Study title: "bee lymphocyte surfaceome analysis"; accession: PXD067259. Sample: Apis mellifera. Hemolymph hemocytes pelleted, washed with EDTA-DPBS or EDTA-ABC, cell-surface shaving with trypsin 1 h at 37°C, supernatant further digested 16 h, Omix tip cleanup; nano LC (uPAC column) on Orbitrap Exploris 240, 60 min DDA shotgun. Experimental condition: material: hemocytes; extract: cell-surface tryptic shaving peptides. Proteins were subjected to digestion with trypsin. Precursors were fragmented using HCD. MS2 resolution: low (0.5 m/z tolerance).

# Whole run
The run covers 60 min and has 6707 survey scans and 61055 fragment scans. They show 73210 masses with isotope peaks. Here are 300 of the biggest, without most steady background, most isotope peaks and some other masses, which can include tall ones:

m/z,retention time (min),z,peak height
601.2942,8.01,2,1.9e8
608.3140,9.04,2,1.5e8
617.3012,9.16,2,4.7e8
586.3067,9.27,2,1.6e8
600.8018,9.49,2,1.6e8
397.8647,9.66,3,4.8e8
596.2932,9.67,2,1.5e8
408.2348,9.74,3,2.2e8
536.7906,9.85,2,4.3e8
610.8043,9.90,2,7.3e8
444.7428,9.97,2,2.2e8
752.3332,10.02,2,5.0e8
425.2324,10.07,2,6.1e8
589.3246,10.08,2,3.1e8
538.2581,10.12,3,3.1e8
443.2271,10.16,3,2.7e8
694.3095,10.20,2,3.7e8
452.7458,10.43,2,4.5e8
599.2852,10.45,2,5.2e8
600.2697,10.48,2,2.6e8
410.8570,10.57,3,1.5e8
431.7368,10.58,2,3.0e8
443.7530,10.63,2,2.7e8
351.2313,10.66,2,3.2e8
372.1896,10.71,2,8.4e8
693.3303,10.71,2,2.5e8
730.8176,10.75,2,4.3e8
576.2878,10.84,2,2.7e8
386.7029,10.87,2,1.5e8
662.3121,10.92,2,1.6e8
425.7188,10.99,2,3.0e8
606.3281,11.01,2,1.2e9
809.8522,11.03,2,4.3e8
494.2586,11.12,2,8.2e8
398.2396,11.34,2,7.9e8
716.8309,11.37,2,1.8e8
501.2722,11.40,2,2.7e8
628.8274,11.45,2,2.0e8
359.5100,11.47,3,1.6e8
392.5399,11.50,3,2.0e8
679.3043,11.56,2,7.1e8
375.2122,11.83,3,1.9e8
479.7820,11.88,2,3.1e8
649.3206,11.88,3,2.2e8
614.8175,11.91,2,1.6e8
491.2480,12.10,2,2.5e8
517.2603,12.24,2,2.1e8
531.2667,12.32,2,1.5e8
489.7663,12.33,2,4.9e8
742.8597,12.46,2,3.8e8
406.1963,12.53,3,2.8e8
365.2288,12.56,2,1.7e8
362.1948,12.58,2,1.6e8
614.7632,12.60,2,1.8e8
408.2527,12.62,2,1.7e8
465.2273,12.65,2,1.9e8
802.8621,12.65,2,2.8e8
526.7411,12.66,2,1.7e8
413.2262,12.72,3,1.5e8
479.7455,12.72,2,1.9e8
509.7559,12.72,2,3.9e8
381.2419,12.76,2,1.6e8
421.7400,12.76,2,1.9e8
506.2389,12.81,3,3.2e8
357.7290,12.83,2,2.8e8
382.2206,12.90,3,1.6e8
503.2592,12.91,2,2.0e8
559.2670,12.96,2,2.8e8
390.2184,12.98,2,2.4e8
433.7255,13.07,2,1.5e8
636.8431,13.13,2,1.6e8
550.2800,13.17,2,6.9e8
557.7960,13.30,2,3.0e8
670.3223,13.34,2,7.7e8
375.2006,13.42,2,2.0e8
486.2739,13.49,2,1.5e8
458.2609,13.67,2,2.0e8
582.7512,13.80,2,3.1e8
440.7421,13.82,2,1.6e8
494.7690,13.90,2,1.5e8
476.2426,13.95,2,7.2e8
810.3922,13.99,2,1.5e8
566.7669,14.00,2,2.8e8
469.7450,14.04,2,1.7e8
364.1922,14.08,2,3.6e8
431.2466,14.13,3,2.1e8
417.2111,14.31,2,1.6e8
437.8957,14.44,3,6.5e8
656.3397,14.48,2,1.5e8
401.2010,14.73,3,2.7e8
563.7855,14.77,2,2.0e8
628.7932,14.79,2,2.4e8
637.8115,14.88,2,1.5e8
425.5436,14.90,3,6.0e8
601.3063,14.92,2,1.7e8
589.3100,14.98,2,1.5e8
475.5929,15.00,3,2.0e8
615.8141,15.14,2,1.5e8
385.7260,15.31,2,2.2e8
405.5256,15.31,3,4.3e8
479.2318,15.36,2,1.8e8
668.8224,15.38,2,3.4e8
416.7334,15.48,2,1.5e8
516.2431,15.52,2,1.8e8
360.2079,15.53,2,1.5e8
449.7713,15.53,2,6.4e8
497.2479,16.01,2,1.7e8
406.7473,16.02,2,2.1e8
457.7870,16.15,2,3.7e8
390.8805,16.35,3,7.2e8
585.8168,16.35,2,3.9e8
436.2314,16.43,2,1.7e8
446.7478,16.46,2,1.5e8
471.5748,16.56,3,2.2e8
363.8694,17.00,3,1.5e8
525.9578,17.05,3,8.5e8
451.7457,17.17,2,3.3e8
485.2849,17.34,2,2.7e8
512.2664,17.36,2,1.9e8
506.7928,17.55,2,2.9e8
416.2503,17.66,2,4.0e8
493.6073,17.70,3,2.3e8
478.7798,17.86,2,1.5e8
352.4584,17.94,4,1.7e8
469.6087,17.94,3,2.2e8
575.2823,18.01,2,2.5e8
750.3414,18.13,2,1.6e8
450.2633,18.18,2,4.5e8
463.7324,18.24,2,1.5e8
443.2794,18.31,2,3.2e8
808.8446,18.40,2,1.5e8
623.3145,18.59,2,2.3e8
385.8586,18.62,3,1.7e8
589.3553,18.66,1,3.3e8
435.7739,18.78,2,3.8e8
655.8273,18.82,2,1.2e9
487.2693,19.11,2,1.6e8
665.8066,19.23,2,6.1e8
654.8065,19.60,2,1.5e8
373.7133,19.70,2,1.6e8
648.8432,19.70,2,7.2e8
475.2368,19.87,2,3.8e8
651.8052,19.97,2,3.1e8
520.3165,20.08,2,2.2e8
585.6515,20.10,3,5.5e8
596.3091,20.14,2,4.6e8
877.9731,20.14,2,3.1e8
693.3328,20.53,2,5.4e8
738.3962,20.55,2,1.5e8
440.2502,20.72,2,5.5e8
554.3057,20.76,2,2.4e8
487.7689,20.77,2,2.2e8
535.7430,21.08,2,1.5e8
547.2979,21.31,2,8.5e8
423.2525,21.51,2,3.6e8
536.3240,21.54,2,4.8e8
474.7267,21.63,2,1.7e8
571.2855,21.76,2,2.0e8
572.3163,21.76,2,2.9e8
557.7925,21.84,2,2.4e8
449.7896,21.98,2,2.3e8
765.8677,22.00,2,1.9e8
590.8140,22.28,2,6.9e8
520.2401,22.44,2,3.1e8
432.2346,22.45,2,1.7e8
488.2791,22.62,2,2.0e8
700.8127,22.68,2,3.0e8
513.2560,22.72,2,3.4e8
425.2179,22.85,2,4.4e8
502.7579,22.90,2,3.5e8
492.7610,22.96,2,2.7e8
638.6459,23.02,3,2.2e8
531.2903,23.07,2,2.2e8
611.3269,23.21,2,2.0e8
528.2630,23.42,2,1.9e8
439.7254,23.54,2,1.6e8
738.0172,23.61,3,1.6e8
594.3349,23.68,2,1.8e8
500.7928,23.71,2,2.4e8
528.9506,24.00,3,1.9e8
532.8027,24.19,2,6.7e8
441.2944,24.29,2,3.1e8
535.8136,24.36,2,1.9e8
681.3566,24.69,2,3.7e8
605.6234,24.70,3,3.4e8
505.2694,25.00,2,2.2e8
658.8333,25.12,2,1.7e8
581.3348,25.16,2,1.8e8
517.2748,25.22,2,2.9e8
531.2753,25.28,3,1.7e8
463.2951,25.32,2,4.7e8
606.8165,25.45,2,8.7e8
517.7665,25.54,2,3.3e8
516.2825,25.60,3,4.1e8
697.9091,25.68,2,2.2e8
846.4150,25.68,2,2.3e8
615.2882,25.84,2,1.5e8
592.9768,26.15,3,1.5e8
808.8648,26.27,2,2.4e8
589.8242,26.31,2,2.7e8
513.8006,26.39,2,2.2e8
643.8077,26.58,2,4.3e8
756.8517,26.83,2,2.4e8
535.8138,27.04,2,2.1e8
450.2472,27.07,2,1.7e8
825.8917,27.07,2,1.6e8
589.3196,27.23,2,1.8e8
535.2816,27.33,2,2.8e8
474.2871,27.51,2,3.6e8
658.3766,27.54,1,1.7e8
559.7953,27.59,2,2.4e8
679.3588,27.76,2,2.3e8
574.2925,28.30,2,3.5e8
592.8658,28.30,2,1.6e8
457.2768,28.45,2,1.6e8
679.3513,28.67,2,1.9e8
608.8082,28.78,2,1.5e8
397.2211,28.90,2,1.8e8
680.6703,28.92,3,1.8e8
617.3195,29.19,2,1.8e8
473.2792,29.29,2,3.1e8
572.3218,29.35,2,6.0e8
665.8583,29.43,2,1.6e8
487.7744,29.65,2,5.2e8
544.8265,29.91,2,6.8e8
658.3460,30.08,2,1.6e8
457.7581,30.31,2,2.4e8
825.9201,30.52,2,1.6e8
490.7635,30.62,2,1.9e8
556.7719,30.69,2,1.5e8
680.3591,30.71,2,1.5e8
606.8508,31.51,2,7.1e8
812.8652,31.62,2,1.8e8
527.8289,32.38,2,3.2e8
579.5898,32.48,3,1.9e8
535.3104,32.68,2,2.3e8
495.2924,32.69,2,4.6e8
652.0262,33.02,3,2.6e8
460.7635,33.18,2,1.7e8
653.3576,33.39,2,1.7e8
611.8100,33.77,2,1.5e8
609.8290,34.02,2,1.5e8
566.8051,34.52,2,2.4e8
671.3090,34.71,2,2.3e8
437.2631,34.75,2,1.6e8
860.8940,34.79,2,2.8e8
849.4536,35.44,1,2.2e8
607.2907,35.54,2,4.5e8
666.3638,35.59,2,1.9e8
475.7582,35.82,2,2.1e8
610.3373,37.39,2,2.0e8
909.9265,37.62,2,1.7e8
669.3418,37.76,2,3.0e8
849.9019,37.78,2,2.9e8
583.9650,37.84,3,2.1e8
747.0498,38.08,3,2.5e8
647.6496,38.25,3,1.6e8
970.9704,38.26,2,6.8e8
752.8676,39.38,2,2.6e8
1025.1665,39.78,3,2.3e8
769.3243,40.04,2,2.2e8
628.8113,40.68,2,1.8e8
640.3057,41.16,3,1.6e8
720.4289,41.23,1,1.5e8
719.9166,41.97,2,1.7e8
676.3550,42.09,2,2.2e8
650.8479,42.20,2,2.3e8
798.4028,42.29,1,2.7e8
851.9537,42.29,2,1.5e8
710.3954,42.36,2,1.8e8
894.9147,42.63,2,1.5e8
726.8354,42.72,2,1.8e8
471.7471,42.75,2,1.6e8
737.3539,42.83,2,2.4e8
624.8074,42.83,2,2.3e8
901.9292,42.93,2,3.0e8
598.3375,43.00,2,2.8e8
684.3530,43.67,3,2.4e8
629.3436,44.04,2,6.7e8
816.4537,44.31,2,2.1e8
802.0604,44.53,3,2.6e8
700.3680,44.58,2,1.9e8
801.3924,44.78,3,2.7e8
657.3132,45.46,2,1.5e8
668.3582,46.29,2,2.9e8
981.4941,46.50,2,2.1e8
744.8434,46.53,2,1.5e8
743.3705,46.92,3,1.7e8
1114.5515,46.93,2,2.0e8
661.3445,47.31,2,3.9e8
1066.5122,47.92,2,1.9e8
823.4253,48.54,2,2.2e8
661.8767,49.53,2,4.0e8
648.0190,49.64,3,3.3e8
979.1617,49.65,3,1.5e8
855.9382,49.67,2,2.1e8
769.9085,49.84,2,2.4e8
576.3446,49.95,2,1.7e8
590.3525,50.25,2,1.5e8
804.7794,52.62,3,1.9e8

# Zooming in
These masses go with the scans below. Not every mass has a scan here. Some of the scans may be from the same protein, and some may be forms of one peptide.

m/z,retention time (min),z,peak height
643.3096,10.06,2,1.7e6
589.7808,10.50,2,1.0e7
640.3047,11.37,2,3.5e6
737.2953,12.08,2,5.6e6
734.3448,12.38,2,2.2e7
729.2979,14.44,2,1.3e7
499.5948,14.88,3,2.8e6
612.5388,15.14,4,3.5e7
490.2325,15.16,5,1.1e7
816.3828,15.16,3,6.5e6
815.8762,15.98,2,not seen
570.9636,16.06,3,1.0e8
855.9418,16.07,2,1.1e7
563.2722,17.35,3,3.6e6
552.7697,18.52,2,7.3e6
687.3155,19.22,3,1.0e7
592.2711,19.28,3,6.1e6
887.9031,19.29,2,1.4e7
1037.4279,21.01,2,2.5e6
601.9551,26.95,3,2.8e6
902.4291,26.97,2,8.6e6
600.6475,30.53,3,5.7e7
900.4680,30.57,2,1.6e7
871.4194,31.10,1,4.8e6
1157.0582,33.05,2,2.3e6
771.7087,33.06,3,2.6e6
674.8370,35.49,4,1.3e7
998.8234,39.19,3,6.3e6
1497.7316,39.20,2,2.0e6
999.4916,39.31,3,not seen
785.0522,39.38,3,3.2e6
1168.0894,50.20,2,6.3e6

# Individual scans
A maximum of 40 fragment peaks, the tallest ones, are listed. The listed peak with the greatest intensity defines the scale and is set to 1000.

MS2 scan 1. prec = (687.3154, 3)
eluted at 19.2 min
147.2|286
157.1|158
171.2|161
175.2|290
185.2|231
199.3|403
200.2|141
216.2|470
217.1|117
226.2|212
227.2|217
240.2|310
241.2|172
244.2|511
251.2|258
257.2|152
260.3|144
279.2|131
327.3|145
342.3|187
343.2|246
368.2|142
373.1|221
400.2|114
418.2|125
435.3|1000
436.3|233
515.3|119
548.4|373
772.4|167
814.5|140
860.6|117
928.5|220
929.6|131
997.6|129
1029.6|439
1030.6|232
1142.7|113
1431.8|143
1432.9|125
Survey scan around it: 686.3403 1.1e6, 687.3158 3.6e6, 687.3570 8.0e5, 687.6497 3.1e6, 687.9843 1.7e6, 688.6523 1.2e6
Labelled peaks: 157.1 is y1-H2O, 175.2 is y1, 216.2 is a2, 226.2 is b2-H2O, 227.2 is b2-NH3, 244.2 is b2, 251.2 is b4++, 343.2 is y5++, 373.1 is b3, 418.2 is y3-NH3, 435.3 is y3, 436.3 is y3 iso1, 515.3 is y8++, 548.4 is y4, 814.5 is y6, 928.5 is y7, 929.6 is y7 iso1, 1029.6 is y8, 1030.6 is y8 iso1, 1142.7 is y9, 1431.8 is y12, 1432.9 is y12 iso1
First choice: NEEQQSSDITNEHLPYR [almost certain]
From: Bee antiviral protein-1 (bap-1, A0A222LPT2)

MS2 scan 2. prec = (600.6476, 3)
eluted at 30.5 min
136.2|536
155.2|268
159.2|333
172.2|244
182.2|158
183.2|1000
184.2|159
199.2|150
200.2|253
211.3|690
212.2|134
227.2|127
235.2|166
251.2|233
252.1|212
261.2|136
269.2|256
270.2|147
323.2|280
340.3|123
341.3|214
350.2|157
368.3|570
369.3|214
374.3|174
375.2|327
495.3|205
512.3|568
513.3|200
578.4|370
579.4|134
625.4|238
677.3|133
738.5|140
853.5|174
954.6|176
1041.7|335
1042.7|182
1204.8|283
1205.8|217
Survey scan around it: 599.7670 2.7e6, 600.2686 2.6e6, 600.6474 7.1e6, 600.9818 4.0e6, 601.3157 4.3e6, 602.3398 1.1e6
Labelled peaks: 136.2 is imm. Y, 172.2 is a2, 182.2 is b2-H2O, 183.2 is b2-NH3, 200.2 is b2, 261.2 is y2, 269.2 is b3-H2O, 368.3 is b4-H2O, 375.2 is y3, 495.3 is y4-NH3, 512.3 is y4, 513.3 is y4 iso1, 578.4 is b6-H2O, 625.4 is y5, 738.5 is y6, 853.5 is y7, 954.6 is y8, 1041.7 is y9, 1042.7 is y9 iso1, 1204.8 is y10, 1205.8 is y10 iso1
First choice: QASVPLYSTDILHNNK [almost certain]
From: Bee antiviral protein-1 (bap-1, A0A222LPT2)

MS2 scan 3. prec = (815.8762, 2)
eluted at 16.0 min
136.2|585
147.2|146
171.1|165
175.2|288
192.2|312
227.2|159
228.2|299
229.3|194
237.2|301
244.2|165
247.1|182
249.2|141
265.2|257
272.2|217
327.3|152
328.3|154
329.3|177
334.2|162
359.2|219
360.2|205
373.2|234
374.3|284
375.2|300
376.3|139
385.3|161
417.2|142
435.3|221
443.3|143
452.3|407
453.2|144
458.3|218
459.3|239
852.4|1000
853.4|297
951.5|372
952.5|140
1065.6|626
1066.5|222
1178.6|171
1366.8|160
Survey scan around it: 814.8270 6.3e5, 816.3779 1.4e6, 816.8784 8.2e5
Labelled peaks: 175.2 is y1, 237.2 is a2, 247.1 is b2-H2O, 265.2 is b2, 272.2 is y2-NH3, 334.2 is b3-H2O, 435.3 is b4-H2O or y3-NH3, 452.3 is y3, 852.4 is y7, 853.4 is y7 iso1, 951.5 is y8, 952.5 is y8 iso1, 1065.6 is y9, 1066.5 is y9 iso1, 1178.6 is y10, 1366.8 is y12
First choice: YTSTLNVGNNDYNR [almost certain]
From: Bee antiviral protein-1 (bap-1, A0A222LPT2)

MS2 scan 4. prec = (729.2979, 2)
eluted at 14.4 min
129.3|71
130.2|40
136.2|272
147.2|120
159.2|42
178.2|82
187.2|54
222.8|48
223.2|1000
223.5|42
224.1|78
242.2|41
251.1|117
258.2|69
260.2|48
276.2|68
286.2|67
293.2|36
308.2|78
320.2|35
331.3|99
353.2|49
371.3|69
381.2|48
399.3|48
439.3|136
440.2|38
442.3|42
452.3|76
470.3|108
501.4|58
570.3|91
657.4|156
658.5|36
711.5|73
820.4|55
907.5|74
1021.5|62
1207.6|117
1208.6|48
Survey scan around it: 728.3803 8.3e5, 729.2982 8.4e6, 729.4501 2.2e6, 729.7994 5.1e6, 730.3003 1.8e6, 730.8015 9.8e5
Labelled peaks: 129.3 is y1-H2O, 136.2 is imm. Y, 147.2 is y1, 223.2 is a2, 251.1 is b2, 258.2 is y2-H2O, 276.2 is y2, 308.2 is b3, 439.3 is y3, 440.2 is y3 iso1, 570.3 is y4, 657.4 is y5, 658.5 is y5 iso1, 820.4 is y6, 907.5 is y7, 1021.5 is y8, 1207.6 is y10, 1208.6 is y10 iso1
First choice: SYGENSYSMYEK [almost certain]
From: Bee antiviral protein-1 (bap-1, A0A222LPT2)

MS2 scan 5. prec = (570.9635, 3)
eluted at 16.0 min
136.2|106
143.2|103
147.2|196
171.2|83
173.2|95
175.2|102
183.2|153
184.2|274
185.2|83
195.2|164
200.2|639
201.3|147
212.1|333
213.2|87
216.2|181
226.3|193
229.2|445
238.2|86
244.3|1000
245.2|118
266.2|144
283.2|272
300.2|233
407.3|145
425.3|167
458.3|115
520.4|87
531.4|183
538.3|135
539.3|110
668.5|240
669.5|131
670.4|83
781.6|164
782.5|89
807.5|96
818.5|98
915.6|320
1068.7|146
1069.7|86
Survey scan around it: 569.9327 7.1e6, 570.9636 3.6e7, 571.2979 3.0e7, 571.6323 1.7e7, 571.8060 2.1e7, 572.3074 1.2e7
Labelled peaks: 147.2 is y1, 212.1 is b2-NH3, 226.3 is y2-H2O, 229.2 is b2, 244.3 is y2, 283.2 is b3-NH3, 300.2 is b3, 531.4 is y5, 668.5 is y6, 669.5 is y6 iso1, 781.6 is y7, 782.5 is y7 iso1, 1068.7 is y10, 1069.7 is y10 iso1
First choice: NNAQSQSSIIHSSIPK [almost certain]
From: Bee antiviral protein-1 (bap-1, A0A222LPT2)

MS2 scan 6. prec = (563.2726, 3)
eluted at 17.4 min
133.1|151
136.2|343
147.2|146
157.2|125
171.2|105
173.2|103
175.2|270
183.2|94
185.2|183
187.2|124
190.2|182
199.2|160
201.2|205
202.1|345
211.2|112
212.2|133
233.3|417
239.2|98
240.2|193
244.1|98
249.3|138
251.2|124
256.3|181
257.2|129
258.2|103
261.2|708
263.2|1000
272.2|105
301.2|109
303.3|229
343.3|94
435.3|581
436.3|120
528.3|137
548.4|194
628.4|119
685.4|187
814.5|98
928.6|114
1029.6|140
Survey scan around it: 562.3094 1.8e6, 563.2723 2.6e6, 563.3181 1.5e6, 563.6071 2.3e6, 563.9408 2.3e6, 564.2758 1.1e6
Relative to scan 1, the neutral mass is about 372.13 Da lighter. The peaks in common include that scan's y1, y3, y4, y5++, y6, y7 and y8.
Labelled peaks: 136.2 is imm. Y, 157.2 is y1-H2O, 175.2 is y1, 239.2 is b2-H2O, 240.2 is b2-NH3, 343.3 is y5++, 435.3 is y3, 436.3 is y3 iso1, 528.3 is b5-H2O, 548.4 is y4, 685.4 is y5, 814.5 is y6, 928.6 is y7, 1029.6 is y8
First choice: QQSSDITNEHLPYR [almost certain]
From: Bee antiviral protein-1 (bap-1, A0A222LPT2)

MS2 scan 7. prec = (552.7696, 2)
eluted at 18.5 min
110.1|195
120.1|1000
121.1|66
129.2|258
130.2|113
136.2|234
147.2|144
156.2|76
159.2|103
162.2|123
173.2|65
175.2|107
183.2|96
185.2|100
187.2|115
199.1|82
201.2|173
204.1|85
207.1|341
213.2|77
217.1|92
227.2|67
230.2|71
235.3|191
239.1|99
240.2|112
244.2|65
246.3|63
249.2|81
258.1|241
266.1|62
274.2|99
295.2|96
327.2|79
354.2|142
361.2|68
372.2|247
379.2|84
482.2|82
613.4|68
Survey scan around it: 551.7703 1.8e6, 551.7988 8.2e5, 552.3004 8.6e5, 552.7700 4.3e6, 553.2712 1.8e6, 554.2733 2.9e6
Labelled peaks: 110.1 is imm. H, 207.1 is a2, 217.1 is b2-H2O or y2-H2O, 235.3 is y2 or b2, 274.2 is b3-H2O, 354.2 is y3-H2O, 361.2 is b4-H2O, 372.2 is y3, 379.2 is b4, 482.2 is y4-H2O, 613.4 is y5
First choice: FSGSILQHTD [more likely than not]
From: Bee antiviral protein-1 (bap-1, A0A222LPT2), if the peptide is right

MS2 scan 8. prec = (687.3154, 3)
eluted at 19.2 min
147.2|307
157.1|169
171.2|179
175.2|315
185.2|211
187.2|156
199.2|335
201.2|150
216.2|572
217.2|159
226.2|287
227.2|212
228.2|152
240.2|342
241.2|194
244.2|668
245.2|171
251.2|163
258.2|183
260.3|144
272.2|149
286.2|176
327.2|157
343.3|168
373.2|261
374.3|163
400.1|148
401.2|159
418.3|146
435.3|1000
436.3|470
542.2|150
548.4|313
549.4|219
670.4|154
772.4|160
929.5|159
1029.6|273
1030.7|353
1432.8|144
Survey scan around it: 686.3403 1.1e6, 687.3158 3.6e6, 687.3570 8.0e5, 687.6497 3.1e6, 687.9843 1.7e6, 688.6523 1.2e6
Same precursor as scan 1 and at about the same time. Shared peaks include that scan's b2, b3, b4++, y1, y3, y4, y5++ and y8.
Labelled peaks: 157.1 is y1-H2O, 175.2 is y1, 187.2 is b3++, 216.2 is a2, 226.2 is b2-H2O, 244.2 is b2, 251.2 is b4++, 343.3 is y5++, 373.2 is b3, 418.3 is y3-NH3, 435.3 is y3, 548.4 is y4, 1029.6 is y8
First choice: NEEQQSSDITNEHLPYR [highly likely]
From: Bee antiviral protein-1 (bap-1, A0A222LPT2)

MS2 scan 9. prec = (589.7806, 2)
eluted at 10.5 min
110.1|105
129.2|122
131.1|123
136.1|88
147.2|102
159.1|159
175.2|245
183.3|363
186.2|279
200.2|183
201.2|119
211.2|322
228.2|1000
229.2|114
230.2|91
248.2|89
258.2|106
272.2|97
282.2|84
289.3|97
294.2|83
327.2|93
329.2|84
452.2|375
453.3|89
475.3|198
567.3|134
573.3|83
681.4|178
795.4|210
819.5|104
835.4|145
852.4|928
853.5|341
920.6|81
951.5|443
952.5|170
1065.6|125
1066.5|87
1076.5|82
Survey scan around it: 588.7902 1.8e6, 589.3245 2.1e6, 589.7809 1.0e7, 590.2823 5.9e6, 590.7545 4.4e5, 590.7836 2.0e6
Against scan 3, the neutral mass is about 452.19 Da lighter. The peaks in common include scan 3's y1, y3, y7, y8 and y9.
Labelled peaks: 136.1 is imm. Y, 175.2 is y1, 200.2 is a2, 211.2 is b2-NH3, 228.2 is b2, 272.2 is y2-NH3, 289.3 is y2, 327.2 is b3, 452.2 is y3, 453.3 is y3 iso1, 567.3 is y4, 681.4 is y5, 795.4 is y6, 835.4 is y7-NH3, 852.4 is y7, 853.5 is y7 iso1, 951.5 is y8, 952.5 is y8 iso1, 1065.6 is y9, 1066.5 is y9 iso1
First choice: LNVGNNDYNR [almost certain]
From: Bee antiviral protein-1 (bap-1, A0A222LPT2)

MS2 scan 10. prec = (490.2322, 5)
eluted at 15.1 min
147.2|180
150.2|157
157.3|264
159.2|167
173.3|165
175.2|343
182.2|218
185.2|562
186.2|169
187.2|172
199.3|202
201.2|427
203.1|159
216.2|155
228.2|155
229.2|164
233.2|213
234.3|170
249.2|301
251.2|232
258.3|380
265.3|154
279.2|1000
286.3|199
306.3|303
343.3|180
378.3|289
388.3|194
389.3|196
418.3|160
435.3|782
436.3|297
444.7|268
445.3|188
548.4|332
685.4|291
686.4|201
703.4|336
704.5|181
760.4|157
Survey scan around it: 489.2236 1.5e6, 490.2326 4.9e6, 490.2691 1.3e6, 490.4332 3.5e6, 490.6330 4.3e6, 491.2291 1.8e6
Compared with scan 1, this peptide measures about 387.20 Da heavier. The peaks in common include that scan's y1, y3, y4 and y5++. Moved by the same mass, divided by the ion's charge: scan 1's b4++ to 444.7 (b7++ here).
Labelled peaks: 175.2 is y1, 233.2 is b2-H2O, 251.2 is b2, 343.3 is y5++, 388.3 is b3, 418.3 is y3-NH3, 435.3 is y3, 436.3 is y3 iso1, 444.7 is b7++, 548.4 is y4, 685.4 is y5, 760.4 is b6 or b13++
First choice: IHHNEEQQSSDITNEHLPYR [highly likely]
From: Bee antiviral protein-1 (bap-1, A0A222LPT2)

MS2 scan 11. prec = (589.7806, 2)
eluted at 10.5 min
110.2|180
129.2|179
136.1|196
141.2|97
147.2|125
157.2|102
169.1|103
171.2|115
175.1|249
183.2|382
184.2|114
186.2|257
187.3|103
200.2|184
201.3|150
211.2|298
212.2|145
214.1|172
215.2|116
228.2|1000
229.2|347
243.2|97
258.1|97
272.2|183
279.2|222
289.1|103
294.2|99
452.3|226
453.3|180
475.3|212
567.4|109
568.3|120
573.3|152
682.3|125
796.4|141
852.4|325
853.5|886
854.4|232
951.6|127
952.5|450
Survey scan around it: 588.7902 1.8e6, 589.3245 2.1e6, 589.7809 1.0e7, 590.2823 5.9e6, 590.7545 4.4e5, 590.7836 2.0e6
The same precursor as scan 9 and at about the same time. Recurring here: that scan's b2, y1, y2, y3, y4, y7 and y8.
Labelled peaks: 136.1 is imm. Y, 157.2 is y1-H2O, 175.1 is y1, 200.2 is a2, 211.2 is b2-NH3, 228.2 is b2, 272.2 is y2-NH3, 289.1 is y2, 452.3 is y3, 567.4 is y4, 852.4 is y7, 951.6 is y8
First choice: LNVGNNDYNR [almost certain]
From: Bee antiviral protein-1 (bap-1, A0A222LPT2)

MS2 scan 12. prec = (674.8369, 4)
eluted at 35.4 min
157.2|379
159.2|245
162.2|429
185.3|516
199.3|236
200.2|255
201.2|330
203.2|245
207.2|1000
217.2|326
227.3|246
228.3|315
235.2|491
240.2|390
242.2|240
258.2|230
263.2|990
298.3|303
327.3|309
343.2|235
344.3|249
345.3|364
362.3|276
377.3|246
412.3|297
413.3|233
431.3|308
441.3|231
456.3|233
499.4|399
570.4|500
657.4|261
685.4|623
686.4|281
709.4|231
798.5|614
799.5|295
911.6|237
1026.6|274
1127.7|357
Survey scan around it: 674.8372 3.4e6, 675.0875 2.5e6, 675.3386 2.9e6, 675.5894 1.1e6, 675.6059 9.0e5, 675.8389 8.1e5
Labelled peaks: 207.2 is a2, 217.2 is b2-H2O or y2-NH3, 235.2 is b2, 343.2 is y6++, 344.3 is y3-H2O, 345.3 is y3-NH3, 362.3 is y3, 499.4 is y4, 570.4 is y5, 657.4 is b12++, 685.4 is y6, 686.4 is y6 iso1, 798.5 is y7, 799.5 is y7 iso1, 911.6 is y8, 1026.6 is y9, 1127.7 is y10
First choice: FSGSILQHTDNLQQTDILDAHQSK [highly likely]
From: Bee antiviral protein-1 (bap-1, A0A222LPT2)

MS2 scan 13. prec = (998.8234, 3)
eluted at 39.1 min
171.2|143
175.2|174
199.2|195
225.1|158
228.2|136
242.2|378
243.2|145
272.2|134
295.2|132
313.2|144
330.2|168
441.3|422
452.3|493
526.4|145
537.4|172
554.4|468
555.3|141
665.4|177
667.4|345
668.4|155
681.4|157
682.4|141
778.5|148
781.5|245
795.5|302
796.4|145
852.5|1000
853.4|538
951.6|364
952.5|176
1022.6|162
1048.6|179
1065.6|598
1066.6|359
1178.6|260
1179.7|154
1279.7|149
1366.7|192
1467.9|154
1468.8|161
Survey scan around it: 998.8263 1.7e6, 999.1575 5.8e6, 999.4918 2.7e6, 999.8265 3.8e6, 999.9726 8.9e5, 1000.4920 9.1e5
Against scan 3, the neutral mass is about 1363.71 Da heavier. Recurring here: that scan's y1, y3, y7, y8, y9, y10 and y12.
Labelled peaks: 175.2 is y1, 225.1 is b2-NH3, 242.2 is b2, 272.2 is y2-NH3, 452.3 is y3, 526.4 is a5, 537.4 is b5-NH3, 554.4 is b5, 555.3 is b5 iso1, 665.4 is b6-NH3, 681.4 is y5, 778.5 is b7-NH3, 795.5 is b7 or y6, 852.5 is y7, 853.4 is y7 iso1, 951.6 is y8, 952.5 is y8 iso1, 1022.6 is b9 or b19++, 1048.6 is y9-NH3, 1065.6 is y9, 1066.6 is y9 iso1, 1178.6 is y10, 1179.7 is y10 iso1, 1279.7 is y11, 1366.7 is y12, 1467.9 is y13, 1468.8 is y13 iso1
First choice: LQPTNQLINPTSGYTSTLNVGNNDYNR [almost certain]
From: Bee antiviral protein-1 (bap-1, A0A222LPT2)

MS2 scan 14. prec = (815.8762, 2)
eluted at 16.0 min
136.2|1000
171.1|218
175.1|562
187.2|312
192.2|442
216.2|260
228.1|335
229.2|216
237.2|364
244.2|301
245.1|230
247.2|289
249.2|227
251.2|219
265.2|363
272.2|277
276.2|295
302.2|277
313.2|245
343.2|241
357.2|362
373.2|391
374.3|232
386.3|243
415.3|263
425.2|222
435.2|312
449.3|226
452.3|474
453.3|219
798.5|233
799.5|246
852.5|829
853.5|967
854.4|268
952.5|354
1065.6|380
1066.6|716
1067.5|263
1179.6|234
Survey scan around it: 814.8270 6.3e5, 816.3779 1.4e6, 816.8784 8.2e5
Same precursor as scan 3 and at about the same time. The peaks in common include that scan's b2, y1, y3, y7 and y9.
Labelled peaks: 175.1 is y1, 237.2 is a2, 247.2 is b2-H2O, 265.2 is b2, 272.2 is y2-NH3, 425.2 is a4, 435.2 is b4-H2O, 452.3 is y3, 852.5 is y7, 1065.6 is y9, 1179.6 is b11
First choice: YTSTLNVGNNDYNR [highly likely]
From: Bee antiviral protein-1 (bap-1, A0A222LPT2)

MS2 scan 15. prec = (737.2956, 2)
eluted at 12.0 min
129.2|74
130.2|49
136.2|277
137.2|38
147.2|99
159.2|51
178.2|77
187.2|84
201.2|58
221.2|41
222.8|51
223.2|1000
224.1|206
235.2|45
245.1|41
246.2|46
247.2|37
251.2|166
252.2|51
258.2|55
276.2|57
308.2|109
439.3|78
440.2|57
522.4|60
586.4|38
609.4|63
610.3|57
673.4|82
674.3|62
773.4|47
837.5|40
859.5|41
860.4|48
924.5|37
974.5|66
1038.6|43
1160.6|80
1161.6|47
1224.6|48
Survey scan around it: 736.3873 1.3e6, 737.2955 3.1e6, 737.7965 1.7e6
Against scan 4, the neutral mass is about 16.00 Da heavier. The peaks in common include scan 4's b2, b3, y1, y2 and y3. Shifted by that mass: scan 4's y4 to 586.4, y5 to 673.4.
Labelled peaks: 129.2 is y1-H2O, 136.2 is imm. Y, 147.2 is y1, 223.2 is a2, 251.2 is b2, 258.2 is y2-H2O, 276.2 is y2, 308.2 is b3, 439.3 is y3, 586.4 is y4, 673.4 is y5, 773.4 is a7, 860.4 is a8
First choice: SYGENSYSM(+15.99)YEK [almost certain]
From: Bee antiviral protein-1 (bap-1, A0A222LPT2)

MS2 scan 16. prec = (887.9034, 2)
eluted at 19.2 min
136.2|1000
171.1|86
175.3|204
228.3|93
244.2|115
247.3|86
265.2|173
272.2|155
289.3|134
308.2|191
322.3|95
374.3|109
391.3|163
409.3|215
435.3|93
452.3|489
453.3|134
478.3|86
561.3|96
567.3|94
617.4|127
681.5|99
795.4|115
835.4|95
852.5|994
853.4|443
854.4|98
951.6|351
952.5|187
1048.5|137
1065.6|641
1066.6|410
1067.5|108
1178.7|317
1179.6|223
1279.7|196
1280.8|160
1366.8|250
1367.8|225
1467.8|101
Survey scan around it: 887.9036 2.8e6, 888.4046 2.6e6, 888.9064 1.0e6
Compared with scan 3, the neutral mass is about 144.05 Da heavier. The peaks in common include scan 3's y1, y3, y7, y8, y9, y10 and y12. Shifted by that mass: that scan's b2 to 409.3 (b4 here).
Labelled peaks: 136.2 is imm. Y, 175.3 is y1, 272.2 is y2-NH3, 289.3 is y2, 308.2 is b3, 391.3 is b4-H2O, 409.3 is b4, 435.3 is y3-NH3, 452.3 is y3, 453.3 is y3 iso1, 478.3 is b5-H2O, 567.3 is y4, 681.5 is y5, 795.4 is y6, 835.4 is y7-NH3 or y15-H2O++, 852.5 is y7, 853.4 is y7 iso1, 951.6 is y8, 952.5 is y8 iso1, 1048.5 is y9-NH3, 1065.6 is y9, 1066.6 is y9 iso1, 1178.7 is y10, 1179.6 is y10 iso1, 1279.7 is y11, 1280.8 is y11 iso1, 1366.8 is y12, 1367.8 is y12 iso1, 1467.8 is y13
First choice: SGYTSTLNVGNNDYNR [almost certain]
From: Bee antiviral protein-1 (bap-1, A0A222LPT2)

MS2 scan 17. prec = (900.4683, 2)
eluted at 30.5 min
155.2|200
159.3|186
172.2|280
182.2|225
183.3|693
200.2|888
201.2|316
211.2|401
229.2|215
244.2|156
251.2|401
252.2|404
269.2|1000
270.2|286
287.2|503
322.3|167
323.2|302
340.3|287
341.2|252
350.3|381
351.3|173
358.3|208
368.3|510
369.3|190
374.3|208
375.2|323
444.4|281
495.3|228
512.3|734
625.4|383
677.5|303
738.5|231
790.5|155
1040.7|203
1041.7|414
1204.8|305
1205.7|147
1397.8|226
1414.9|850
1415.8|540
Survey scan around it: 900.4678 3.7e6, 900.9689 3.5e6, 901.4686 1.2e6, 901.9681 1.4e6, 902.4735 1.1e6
Same neutral mass as scan 2, at another charge and at about the same time. Shared peaks include that scan's b2, y3, y4, y5, y6, y9 and y10.
Labelled peaks: 172.2 is a2, 182.2 is b2-H2O, 183.3 is b2-NH3, 200.2 is b2, 244.2 is y2-NH3, 269.2 is b3-H2O, 287.2 is b3, 358.3 is a4 or y3-NH3, 368.3 is b4-H2O, 375.2 is y3, 495.3 is y4-NH3, 512.3 is y4, 625.4 is y5, 738.5 is y6, 1041.7 is y9, 1204.8 is y10, 1205.7 is y10 iso1, 1397.8 is y12-NH3 or a13, 1414.9 is y12, 1415.8 is y12 iso1
First choice: QASVPLYSTDILHNNK [almost certain]
From: Bee antiviral protein-1 (bap-1, A0A222LPT2)

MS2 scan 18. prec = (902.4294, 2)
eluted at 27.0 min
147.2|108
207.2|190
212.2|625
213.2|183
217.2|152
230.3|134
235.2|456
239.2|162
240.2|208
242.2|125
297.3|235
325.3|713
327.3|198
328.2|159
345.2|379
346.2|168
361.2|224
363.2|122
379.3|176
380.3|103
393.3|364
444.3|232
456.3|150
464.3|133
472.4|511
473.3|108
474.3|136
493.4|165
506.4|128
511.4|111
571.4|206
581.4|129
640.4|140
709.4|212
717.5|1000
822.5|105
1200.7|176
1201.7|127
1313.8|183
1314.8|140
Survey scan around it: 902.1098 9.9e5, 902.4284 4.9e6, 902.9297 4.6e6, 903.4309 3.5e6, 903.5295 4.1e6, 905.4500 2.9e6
Labelled peaks: 207.2 is a2, 217.2 is b2-H2O or y2-H2O, 235.2 is y2 or b2, 345.2 is y3-H2O, 361.2 is b4-H2O, 363.2 is y3, 379.3 is b4, 464.3 is a5, 474.3 is b5-H2O, 1200.7 is b11, 1201.7 is b11 iso1, 1313.8 is b12, 1314.8 is b12 iso1
First choice: FSGSILQHTDNLQQTD [highly likely]
From: Bee antiviral protein-1 (bap-1, A0A222LPT2)

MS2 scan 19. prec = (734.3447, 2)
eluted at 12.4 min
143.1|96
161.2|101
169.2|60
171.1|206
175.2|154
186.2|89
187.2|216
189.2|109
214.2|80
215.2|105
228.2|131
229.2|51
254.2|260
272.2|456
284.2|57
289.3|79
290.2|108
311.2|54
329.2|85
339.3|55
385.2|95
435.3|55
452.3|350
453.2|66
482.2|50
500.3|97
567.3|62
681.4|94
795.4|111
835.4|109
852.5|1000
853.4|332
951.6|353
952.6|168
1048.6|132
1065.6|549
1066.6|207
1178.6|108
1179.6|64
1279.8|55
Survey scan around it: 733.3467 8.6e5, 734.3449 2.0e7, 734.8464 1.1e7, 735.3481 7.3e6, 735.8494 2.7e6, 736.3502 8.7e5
Compared with scan 3, this peptide measures about 163.06 Da lighter. Shared peaks include that scan's y1, y3, y7, y8, y9 and y10.
Labelled peaks: 161.2 is a2, 171.1 is b2-H2O, 175.2 is y1, 189.2 is b2, 272.2 is b3-H2O, 289.3 is y2, 290.2 is b3, 385.2 is b4-H2O, 435.3 is y3-NH3, 452.3 is y3, 453.2 is y3 iso1, 500.3 is b5-NH3, 567.3 is y4, 681.4 is y5, 795.4 is y6, 835.4 is y7-NH3, 852.5 is y7, 853.4 is y7 iso1, 951.6 is y8, 952.6 is y8 iso1, 1048.6 is y9-NH3, 1065.6 is y9, 1066.6 is y9 iso1, 1178.6 is y10, 1179.6 is b11, 1279.8 is y11
First choice: TSTLNVGNNDYNR [almost certain]
From: Bee antiviral protein-1 (bap-1, A0A222LPT2)

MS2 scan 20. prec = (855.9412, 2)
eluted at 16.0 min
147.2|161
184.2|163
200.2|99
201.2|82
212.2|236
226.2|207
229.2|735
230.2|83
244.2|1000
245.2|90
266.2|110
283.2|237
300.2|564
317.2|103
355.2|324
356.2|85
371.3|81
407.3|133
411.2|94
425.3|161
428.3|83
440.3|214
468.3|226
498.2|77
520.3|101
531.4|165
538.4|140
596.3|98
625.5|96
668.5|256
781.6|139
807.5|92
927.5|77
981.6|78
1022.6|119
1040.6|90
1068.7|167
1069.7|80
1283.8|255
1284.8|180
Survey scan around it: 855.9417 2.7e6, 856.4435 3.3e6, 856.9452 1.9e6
The same neutral mass as scan 5, at another charge and at about the same time. The peaks in common include scan 5's b2, b3, y1, y2, y5, y6, y7 and y10.
Labelled peaks: 147.2 is y1, 212.2 is b2-NH3, 226.2 is y2-H2O, 229.2 is b2, 244.2 is y2, 283.2 is b3-NH3, 300.2 is b3, 411.2 is b4-NH3, 428.3 is b4, 498.2 is b5-NH3, 531.4 is y5, 625.5 is b6-H2O or b12-H2O++, 668.5 is y6, 781.6 is y7, 981.6 is y9, 1068.7 is y10, 1069.7 is y10 iso1, 1283.8 is y12, 1284.8 is y12 iso1
First choice: NNAQSQSSIIHSSIPK [almost certain]
From: Bee antiviral protein-1 (bap-1, A0A222LPT2)

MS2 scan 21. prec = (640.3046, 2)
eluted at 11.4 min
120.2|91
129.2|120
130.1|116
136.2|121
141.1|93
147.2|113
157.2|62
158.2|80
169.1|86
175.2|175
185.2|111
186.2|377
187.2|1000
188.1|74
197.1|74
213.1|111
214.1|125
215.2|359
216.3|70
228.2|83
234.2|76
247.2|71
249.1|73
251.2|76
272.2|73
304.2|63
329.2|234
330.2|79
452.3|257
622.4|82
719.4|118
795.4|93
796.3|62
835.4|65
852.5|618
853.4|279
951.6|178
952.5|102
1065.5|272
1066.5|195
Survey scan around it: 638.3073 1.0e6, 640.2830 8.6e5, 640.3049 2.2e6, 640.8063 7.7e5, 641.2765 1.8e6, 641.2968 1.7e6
Compared with scan 9, the neutral mass is about 101.05 Da heavier. Recurring here: scan 9's y1, y3, y6, y7, y8 and y9. Shifted by that mass: that scan's b2 to 329.2 (b3 here).
Labelled peaks: 136.2 is imm. Y, 157.2 is y1-H2O, 158.2 is y1-NH3, 175.2 is y1, 187.2 is a2, 197.1 is b2-H2O, 215.2 is b2, 272.2 is y2-NH3, 329.2 is b3, 452.3 is y3, 795.4 is y6, 796.3 is y6 iso1, 835.4 is y7-NH3, 852.5 is y7, 853.4 is y7 iso1, 951.6 is y8, 952.5 is y8 iso1, 1065.5 is y9, 1066.5 is y9 iso1
First choice: TLNVGNNDYNR [almost certain]
From: Bee antiviral protein-1 (bap-1, A0A222LPT2)

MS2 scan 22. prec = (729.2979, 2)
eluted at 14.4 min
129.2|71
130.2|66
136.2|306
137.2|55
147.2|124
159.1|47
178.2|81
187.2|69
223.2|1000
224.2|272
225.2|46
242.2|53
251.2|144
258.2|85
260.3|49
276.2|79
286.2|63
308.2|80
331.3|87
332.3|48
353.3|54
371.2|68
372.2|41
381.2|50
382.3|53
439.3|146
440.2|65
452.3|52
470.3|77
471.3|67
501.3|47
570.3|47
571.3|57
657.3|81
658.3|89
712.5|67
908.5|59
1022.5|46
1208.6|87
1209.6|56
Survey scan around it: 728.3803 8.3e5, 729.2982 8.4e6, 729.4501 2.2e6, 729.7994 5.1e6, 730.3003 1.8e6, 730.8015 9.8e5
The same precursor as scan 4 and at about the same time. The peaks in common include that scan's b2, b3, y1, y2, y3, y4 and y5.
Labelled peaks: 129.2 is y1-H2O, 136.2 is imm. Y, 147.2 is y1, 223.2 is a2, 251.2 is b2, 258.2 is y2-H2O, 276.2 is y2, 308.2 is b3, 439.3 is y3, 570.3 is y4, 657.3 is y5
First choice: SYGENSYSMYEK [almost certain]
From: Bee antiviral protein-1 (bap-1, A0A222LPT2)

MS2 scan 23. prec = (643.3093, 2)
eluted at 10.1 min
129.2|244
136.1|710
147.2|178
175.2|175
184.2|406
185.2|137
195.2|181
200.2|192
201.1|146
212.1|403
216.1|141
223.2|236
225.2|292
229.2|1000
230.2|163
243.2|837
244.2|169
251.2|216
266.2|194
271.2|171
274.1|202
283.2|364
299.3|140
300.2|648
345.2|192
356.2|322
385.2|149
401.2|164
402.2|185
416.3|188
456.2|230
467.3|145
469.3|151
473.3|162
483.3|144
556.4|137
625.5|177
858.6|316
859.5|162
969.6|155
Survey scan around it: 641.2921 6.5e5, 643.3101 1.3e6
Against scan 20, this peptide measures about 425.26 Da lighter. Shared peaks include that scan's b2 and b3. Moved by the same mass: that scan's y6 to 243.2 (y2 here), y7 to 356.2 (y3 here), y9 to 556.4 (y5 here), y12 to 858.6 (y8 here).
Labelled peaks: 212.1 is b2-NH3, 225.2 is y2-H2O, 229.2 is b2, 243.2 is y2, 283.2 is b3-NH3, 300.2 is b3, 356.2 is y3, 469.3 is y4, 556.4 is y5, 858.6 is y8, 859.5 is y8 iso1, 969.6 is y9-NH3
First choice: NNAQSQSSIIHS [almost certain]
From: Bee antiviral protein-1 (bap-1, A0A222LPT2)

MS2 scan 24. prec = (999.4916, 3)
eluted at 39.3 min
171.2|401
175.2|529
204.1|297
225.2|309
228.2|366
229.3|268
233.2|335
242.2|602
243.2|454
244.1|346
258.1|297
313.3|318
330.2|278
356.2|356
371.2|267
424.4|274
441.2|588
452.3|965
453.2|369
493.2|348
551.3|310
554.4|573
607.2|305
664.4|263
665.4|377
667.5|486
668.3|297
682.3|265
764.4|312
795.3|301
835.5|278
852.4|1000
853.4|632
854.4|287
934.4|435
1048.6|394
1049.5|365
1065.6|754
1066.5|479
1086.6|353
Labelled peaks: 175.2 is y1, 225.2 is b2-NH3, 242.2 is b2, 452.3 is y3, 453.2 is y3 iso1, 554.4 is b5, 664.4 is b6-H2O or y5-NH3, 665.4 is b6-NH3, 682.3 is b6, 764.4 is b14++, 795.3 is y6, 835.5 is y15-H2O++ or y7-NH3, 852.4 is y7, 853.4 is y7 iso1, 1065.6 is y9, 1066.5 is y9 iso1
First choice: LQPTNQLINPTSGYTSTLNVGNNDYNR at M+2 [highly likely]
From: Bee antiviral protein-1 (bap-1, A0A222LPT2)

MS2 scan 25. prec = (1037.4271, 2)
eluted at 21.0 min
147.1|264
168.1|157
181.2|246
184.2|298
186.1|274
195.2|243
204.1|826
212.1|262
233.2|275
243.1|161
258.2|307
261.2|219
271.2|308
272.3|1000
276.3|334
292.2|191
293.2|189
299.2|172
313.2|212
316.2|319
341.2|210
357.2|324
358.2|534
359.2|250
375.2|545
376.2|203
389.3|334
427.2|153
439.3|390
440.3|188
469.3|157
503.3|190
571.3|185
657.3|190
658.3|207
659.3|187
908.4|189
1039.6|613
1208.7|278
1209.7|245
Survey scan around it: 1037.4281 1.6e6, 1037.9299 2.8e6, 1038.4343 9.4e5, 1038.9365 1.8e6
Against scan 4, the neutral mass is about 616.26 Da heavier. Shared peaks include that scan's y1, y2, y3 and y5.
Labelled peaks: 147.1 is y1, 184.2 is a2, 195.2 is b2-NH3, 212.1 is b2, 258.2 is y2-H2O, 276.3 is y2, 357.2 is b3-H2O, 358.2 is b3-NH3, 375.2 is b3, 439.3 is y3, 503.3 is b4, 657.3 is y5
First choice: NPYQNSYGENSYSMYEK [highly likely]
From: Bee antiviral protein-1 (bap-1, A0A222LPT2)

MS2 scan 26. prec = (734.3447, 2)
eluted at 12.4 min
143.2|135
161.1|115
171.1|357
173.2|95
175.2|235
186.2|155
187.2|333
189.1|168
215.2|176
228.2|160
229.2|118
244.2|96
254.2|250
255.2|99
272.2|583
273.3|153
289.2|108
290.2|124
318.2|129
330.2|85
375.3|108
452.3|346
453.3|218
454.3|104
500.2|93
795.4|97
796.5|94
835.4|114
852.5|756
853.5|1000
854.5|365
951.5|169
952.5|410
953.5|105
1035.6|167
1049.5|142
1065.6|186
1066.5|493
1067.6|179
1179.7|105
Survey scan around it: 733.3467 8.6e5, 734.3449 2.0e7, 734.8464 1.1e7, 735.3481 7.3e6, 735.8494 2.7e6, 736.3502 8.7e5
Same precursor as scan 19 and at about the same time. Recurring here: that scan's b11, y1, y2, y3, y6, y7, y8 and y9.
Labelled peaks: 161.1 is a2, 171.1 is b2-H2O, 175.2 is y1, 189.1 is b2, 272.2 is b3-H2O, 289.2 is y2, 290.2 is b3, 375.3 is a4, 452.3 is y3, 500.2 is b5-NH3, 795.4 is y6, 835.4 is y7-NH3, 852.5 is y7, 951.5 is y8, 1065.6 is y9, 1179.7 is b11
First choice: TSTLNVGNNDYNR [almost certain]
From: Bee antiviral protein-1 (bap-1, A0A222LPT2)

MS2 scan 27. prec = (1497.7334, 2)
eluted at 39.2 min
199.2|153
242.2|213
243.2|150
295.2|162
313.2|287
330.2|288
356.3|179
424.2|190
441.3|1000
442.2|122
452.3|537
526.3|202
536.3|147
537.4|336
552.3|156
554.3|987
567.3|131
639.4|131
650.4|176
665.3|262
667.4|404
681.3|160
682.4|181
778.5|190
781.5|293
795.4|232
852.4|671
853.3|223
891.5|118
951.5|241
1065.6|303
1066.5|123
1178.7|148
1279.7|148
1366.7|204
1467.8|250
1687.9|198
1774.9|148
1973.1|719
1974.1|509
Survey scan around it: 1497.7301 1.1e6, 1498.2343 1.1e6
The same neutral mass as scan 13, in a different charge state and at about the same time. The peaks in common include that scan's y5, y7, y8, y9, y10, y11, y12 and y13.
Labelled peaks: 242.2 is b2, 452.3 is y3, 526.3 is a5, 536.3 is b5-H2O, 537.4 is b5-NH3, 554.3 is b5, 567.3 is y4, 665.3 is b6-NH3, 681.3 is y5, 682.4 is b6, 778.5 is b7-NH3, 795.4 is y6, 852.4 is y7, 853.3 is y7 iso1, 891.5 is b8-NH3, 951.5 is y8, 1065.6 is y9, 1066.5 is y9 iso1, 1178.7 is y10, 1279.7 is y11, 1366.7 is y12, 1467.8 is y13, 1687.9 is y15, 1774.9 is y16, 1973.1 is y18, 1974.1 is y18 iso1
First choice: LQPTNQLINPTSGYTSTLNVGNNDYNR [almost certain]
From: Bee antiviral protein-1 (bap-1, A0A222LPT2)

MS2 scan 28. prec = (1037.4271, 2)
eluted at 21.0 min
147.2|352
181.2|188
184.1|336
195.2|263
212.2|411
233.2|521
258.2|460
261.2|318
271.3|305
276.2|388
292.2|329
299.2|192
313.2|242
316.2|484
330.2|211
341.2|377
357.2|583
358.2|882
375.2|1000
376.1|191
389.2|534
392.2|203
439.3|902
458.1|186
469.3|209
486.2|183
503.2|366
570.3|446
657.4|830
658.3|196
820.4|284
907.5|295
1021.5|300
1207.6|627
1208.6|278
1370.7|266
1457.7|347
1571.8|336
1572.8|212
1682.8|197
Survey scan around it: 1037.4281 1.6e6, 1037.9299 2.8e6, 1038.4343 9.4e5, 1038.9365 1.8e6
Same precursor as scan 25 and at about the same time. Shared peaks include scan 25's b2, b3, b4, y1, y2, y3 and y5.
Labelled peaks: 147.2 is y1, 184.1 is a2, 195.2 is b2-NH3, 212.2 is b2, 258.2 is y2-H2O, 276.2 is y2, 357.2 is b3-H2O, 358.2 is b3-NH3, 375.2 is b3, 376.1 is b3 iso1, 439.3 is y3, 486.2 is b4-NH3, 503.2 is b4, 570.3 is y4, 657.4 is y5, 658.3 is y5 iso1, 820.4 is y6, 907.5 is y7, 1021.5 is y8, 1207.6 is y10, 1208.6 is y10 iso1, 1370.7 is y11, 1457.7 is y12, 1571.8 is y13, 1572.8 is y13 iso1
First choice: NPYQNSYGENSYSMYEK [almost certain]
From: Bee antiviral protein-1 (bap-1, A0A222LPT2)

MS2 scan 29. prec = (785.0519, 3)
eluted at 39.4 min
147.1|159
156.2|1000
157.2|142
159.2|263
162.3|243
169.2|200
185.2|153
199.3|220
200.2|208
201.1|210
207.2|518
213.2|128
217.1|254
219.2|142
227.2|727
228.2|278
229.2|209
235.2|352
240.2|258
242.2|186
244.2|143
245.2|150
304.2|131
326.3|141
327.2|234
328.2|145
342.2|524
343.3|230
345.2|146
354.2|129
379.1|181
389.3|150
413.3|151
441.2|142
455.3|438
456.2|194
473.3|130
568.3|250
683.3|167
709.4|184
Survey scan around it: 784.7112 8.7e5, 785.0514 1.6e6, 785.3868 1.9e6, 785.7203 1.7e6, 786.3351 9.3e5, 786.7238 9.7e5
Relative to scan 12, the neutral mass is about 343.18 Da lighter. Recurring here: scan 12's b2. Moved by the same mass: that scan's y4 to 156.2 (y1 here), y5 to 227.2 (y2 here), y6 to 342.2 (y3 here), y7 to 455.3 (y4 here), y8 to 568.3 (y5 here).
Labelled peaks: 156.2 is y1, 207.2 is a2, 217.1 is b2-H2O, 227.2 is y2, 235.2 is b2, 342.2 is y3, 455.3 is y4, 568.3 is y5, 683.3 is y6
First choice: FSGSILQHTDNLQQTDILDAH [highly likely]
From: Bee antiviral protein-1 (bap-1, A0A222LPT2)

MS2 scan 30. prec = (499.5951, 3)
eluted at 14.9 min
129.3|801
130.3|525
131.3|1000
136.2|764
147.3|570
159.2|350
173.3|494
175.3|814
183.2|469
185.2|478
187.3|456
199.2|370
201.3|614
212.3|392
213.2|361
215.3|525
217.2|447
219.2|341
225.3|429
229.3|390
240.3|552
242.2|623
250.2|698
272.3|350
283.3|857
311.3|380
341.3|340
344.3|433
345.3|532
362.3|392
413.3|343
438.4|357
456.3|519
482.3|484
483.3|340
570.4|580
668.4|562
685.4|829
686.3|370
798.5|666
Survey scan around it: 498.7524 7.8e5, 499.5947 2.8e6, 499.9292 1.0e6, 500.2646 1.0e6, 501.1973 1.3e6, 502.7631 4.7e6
Relative to scan 12, the neutral mass is about 1199.56 Da lighter. Shared peaks include scan 12's y3, y5, y6 and y7.
Labelled peaks: 147.3 is y1, 242.2 is b2, 362.3 is y3, 456.3 is y8++, 570.4 is y5, 685.4 is y6, 686.3 is y6 iso1, 798.5 is y7
First choice: LQQTDILDAHQSK [almost certain]
From: Bee antiviral protein-1 (bap-1, A0A222LPT2)

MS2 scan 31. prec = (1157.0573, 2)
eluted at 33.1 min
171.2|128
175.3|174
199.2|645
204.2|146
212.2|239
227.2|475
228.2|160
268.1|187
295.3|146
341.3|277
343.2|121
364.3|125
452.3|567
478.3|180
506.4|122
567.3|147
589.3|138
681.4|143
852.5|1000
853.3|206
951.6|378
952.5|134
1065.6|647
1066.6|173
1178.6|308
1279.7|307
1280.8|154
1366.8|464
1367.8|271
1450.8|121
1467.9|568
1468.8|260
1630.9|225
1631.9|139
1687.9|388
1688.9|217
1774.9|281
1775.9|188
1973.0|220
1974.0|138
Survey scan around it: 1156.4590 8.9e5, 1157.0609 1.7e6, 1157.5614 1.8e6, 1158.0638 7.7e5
Relative to scan 16, this peptide measures about 538.31 Da heavier. Recurring here: that scan's y5, y7, y8, y9, y10, y11, y12 and y13.
Labelled peaks: 175.3 is y1, 199.2 is a2, 227.2 is b2, 341.3 is b3, 452.3 is y3, 567.3 is y4, 681.4 is y5, 852.5 is y7, 853.3 is y7 iso1, 951.6 is y8, 952.5 is y8 iso1, 1065.6 is y9, 1066.6 is y9 iso1, 1178.6 is y10, 1279.7 is y11, 1280.8 is y11 iso1, 1366.8 is y12, 1367.8 is y12 iso1, 1450.8 is y13-NH3, 1467.9 is y13, 1468.8 is y13 iso1, 1630.9 is y14, 1631.9 is y14 iso1, 1687.9 is y15, 1688.9 is y15 iso1, 1774.9 is y16, 1775.9 is y16 iso1, 1973.0 is y18, 1974.0 is y18 iso1
First choice: LINPTSGYTSTLNVGNNDYNR [almost certain]
From: Bee antiviral protein-1 (bap-1, A0A222LPT2)

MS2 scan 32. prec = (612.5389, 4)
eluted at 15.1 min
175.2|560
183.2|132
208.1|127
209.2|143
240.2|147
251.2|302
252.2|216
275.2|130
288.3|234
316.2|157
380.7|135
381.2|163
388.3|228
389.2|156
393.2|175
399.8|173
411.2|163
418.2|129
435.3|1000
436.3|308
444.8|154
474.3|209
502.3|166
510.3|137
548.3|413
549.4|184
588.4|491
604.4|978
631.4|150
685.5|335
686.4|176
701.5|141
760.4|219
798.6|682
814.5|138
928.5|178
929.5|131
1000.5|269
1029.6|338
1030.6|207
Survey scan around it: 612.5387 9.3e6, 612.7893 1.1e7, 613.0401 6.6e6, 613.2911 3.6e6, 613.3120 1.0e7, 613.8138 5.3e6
The same neutral mass as scan 10, in a different charge state and at about the same time. Recurring here: that scan's b2, b3, b7++, y1, y3, y4 and y5.
Labelled peaks: 175.2 is y1, 251.2 is b2, 316.2 is b5++, 380.7 is b6++, 388.3 is b3, 418.2 is y3-NH3, 435.3 is y3, 436.3 is y3 iso1, 444.8 is b7++, 502.3 is b4, 548.3 is y4, 549.4 is y4 iso1, 588.4 is b15+++, 631.4 is b5, 685.5 is y5, 686.4 is y5 iso1, 760.4 is b6 or b13++, 814.5 is y6, 928.5 is y7, 929.5 is y7 iso1, 1029.6 is y8
First choice: IHHNEEQQSSDITNEHLPYR [almost certain]
From: Bee antiviral protein-1 (bap-1, A0A222LPT2)

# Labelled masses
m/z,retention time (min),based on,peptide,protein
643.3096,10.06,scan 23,NNAQSQSSIIHS,bap-1
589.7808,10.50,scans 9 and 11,LNVGNNDYNR,bap-1
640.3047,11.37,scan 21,TLNVGNNDYNR,bap-1
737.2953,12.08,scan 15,SYGENSYSM(+15.99)YEK,bap-1
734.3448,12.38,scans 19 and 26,TSTLNVGNNDYNR,bap-1
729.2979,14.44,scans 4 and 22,SYGENSYSMYEK,bap-1
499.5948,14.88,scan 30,LQQTDILDAHQSK,bap-1
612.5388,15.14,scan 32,IHHNEEQQSSDITNEHLPYR,bap-1
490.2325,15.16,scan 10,IHHNEEQQSSDITNEHLPYR,bap-1
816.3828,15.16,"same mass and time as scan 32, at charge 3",IHHNEEQQSSDITNEHLPYR,bap-1
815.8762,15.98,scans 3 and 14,YTSTLNVGNNDYNR,bap-1
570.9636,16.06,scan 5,NNAQSQSSIIHSSIPK,bap-1
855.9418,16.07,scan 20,NNAQSQSSIIHSSIPK,bap-1
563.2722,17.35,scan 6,QQSSDITNEHLPYR,bap-1
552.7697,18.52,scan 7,FSGSILQHTD (uncertain),"bap-1, if the peptide is right"
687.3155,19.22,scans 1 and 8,NEEQQSSDITNEHLPYR,bap-1
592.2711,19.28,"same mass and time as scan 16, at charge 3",SGYTSTLNVGNNDYNR,bap-1
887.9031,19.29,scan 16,SGYTSTLNVGNNDYNR,bap-1
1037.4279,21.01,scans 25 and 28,NPYQNSYGENSYSMYEK,bap-1
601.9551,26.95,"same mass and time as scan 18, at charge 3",FSGSILQHTDNLQQTD,bap-1
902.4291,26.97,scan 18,FSGSILQHTDNLQQTD,bap-1
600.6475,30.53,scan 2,QASVPLYSTDILHNNK,bap-1
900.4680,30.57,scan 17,QASVPLYSTDILHNNK,bap-1
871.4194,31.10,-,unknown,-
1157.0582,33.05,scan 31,LINPTSGYTSTLNVGNNDYNR,bap-1
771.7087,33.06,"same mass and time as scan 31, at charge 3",LINPTSGYTSTLNVGNNDYNR,bap-1
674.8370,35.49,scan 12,FSGSILQHTDNLQQTDILDAHQSK,bap-1
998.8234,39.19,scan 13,LQPTNQLINPTSGYTSTLNVGNNDYNR,bap-1
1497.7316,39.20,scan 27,LQPTNQLINPTSGYTSTLNVGNNDYNR,bap-1
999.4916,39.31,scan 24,LQPTNQLINPTSGYTSTLNVGNNDYNR at M+2,bap-1
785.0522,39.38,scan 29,FSGSILQHTDNLQQTDILDAH,bap-1
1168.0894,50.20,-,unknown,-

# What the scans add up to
- Scans 1, 2, 3, 4, 5, 6, 8, 9, 10, 11, 12, 13, 14, 15, 16, 17, 18, 19, 20, 21, 22, 23, 24, 25, 26, 27, 28, 29, 30, 31 and 32: 19 peptides of Bee antiviral protein-1 (bap-1, A0A222LPT2). These scans cover residues 336-372, 380-406, 409-432, 445-460 and 476-491 of its 1511 residues. Scan 7 may belong here too.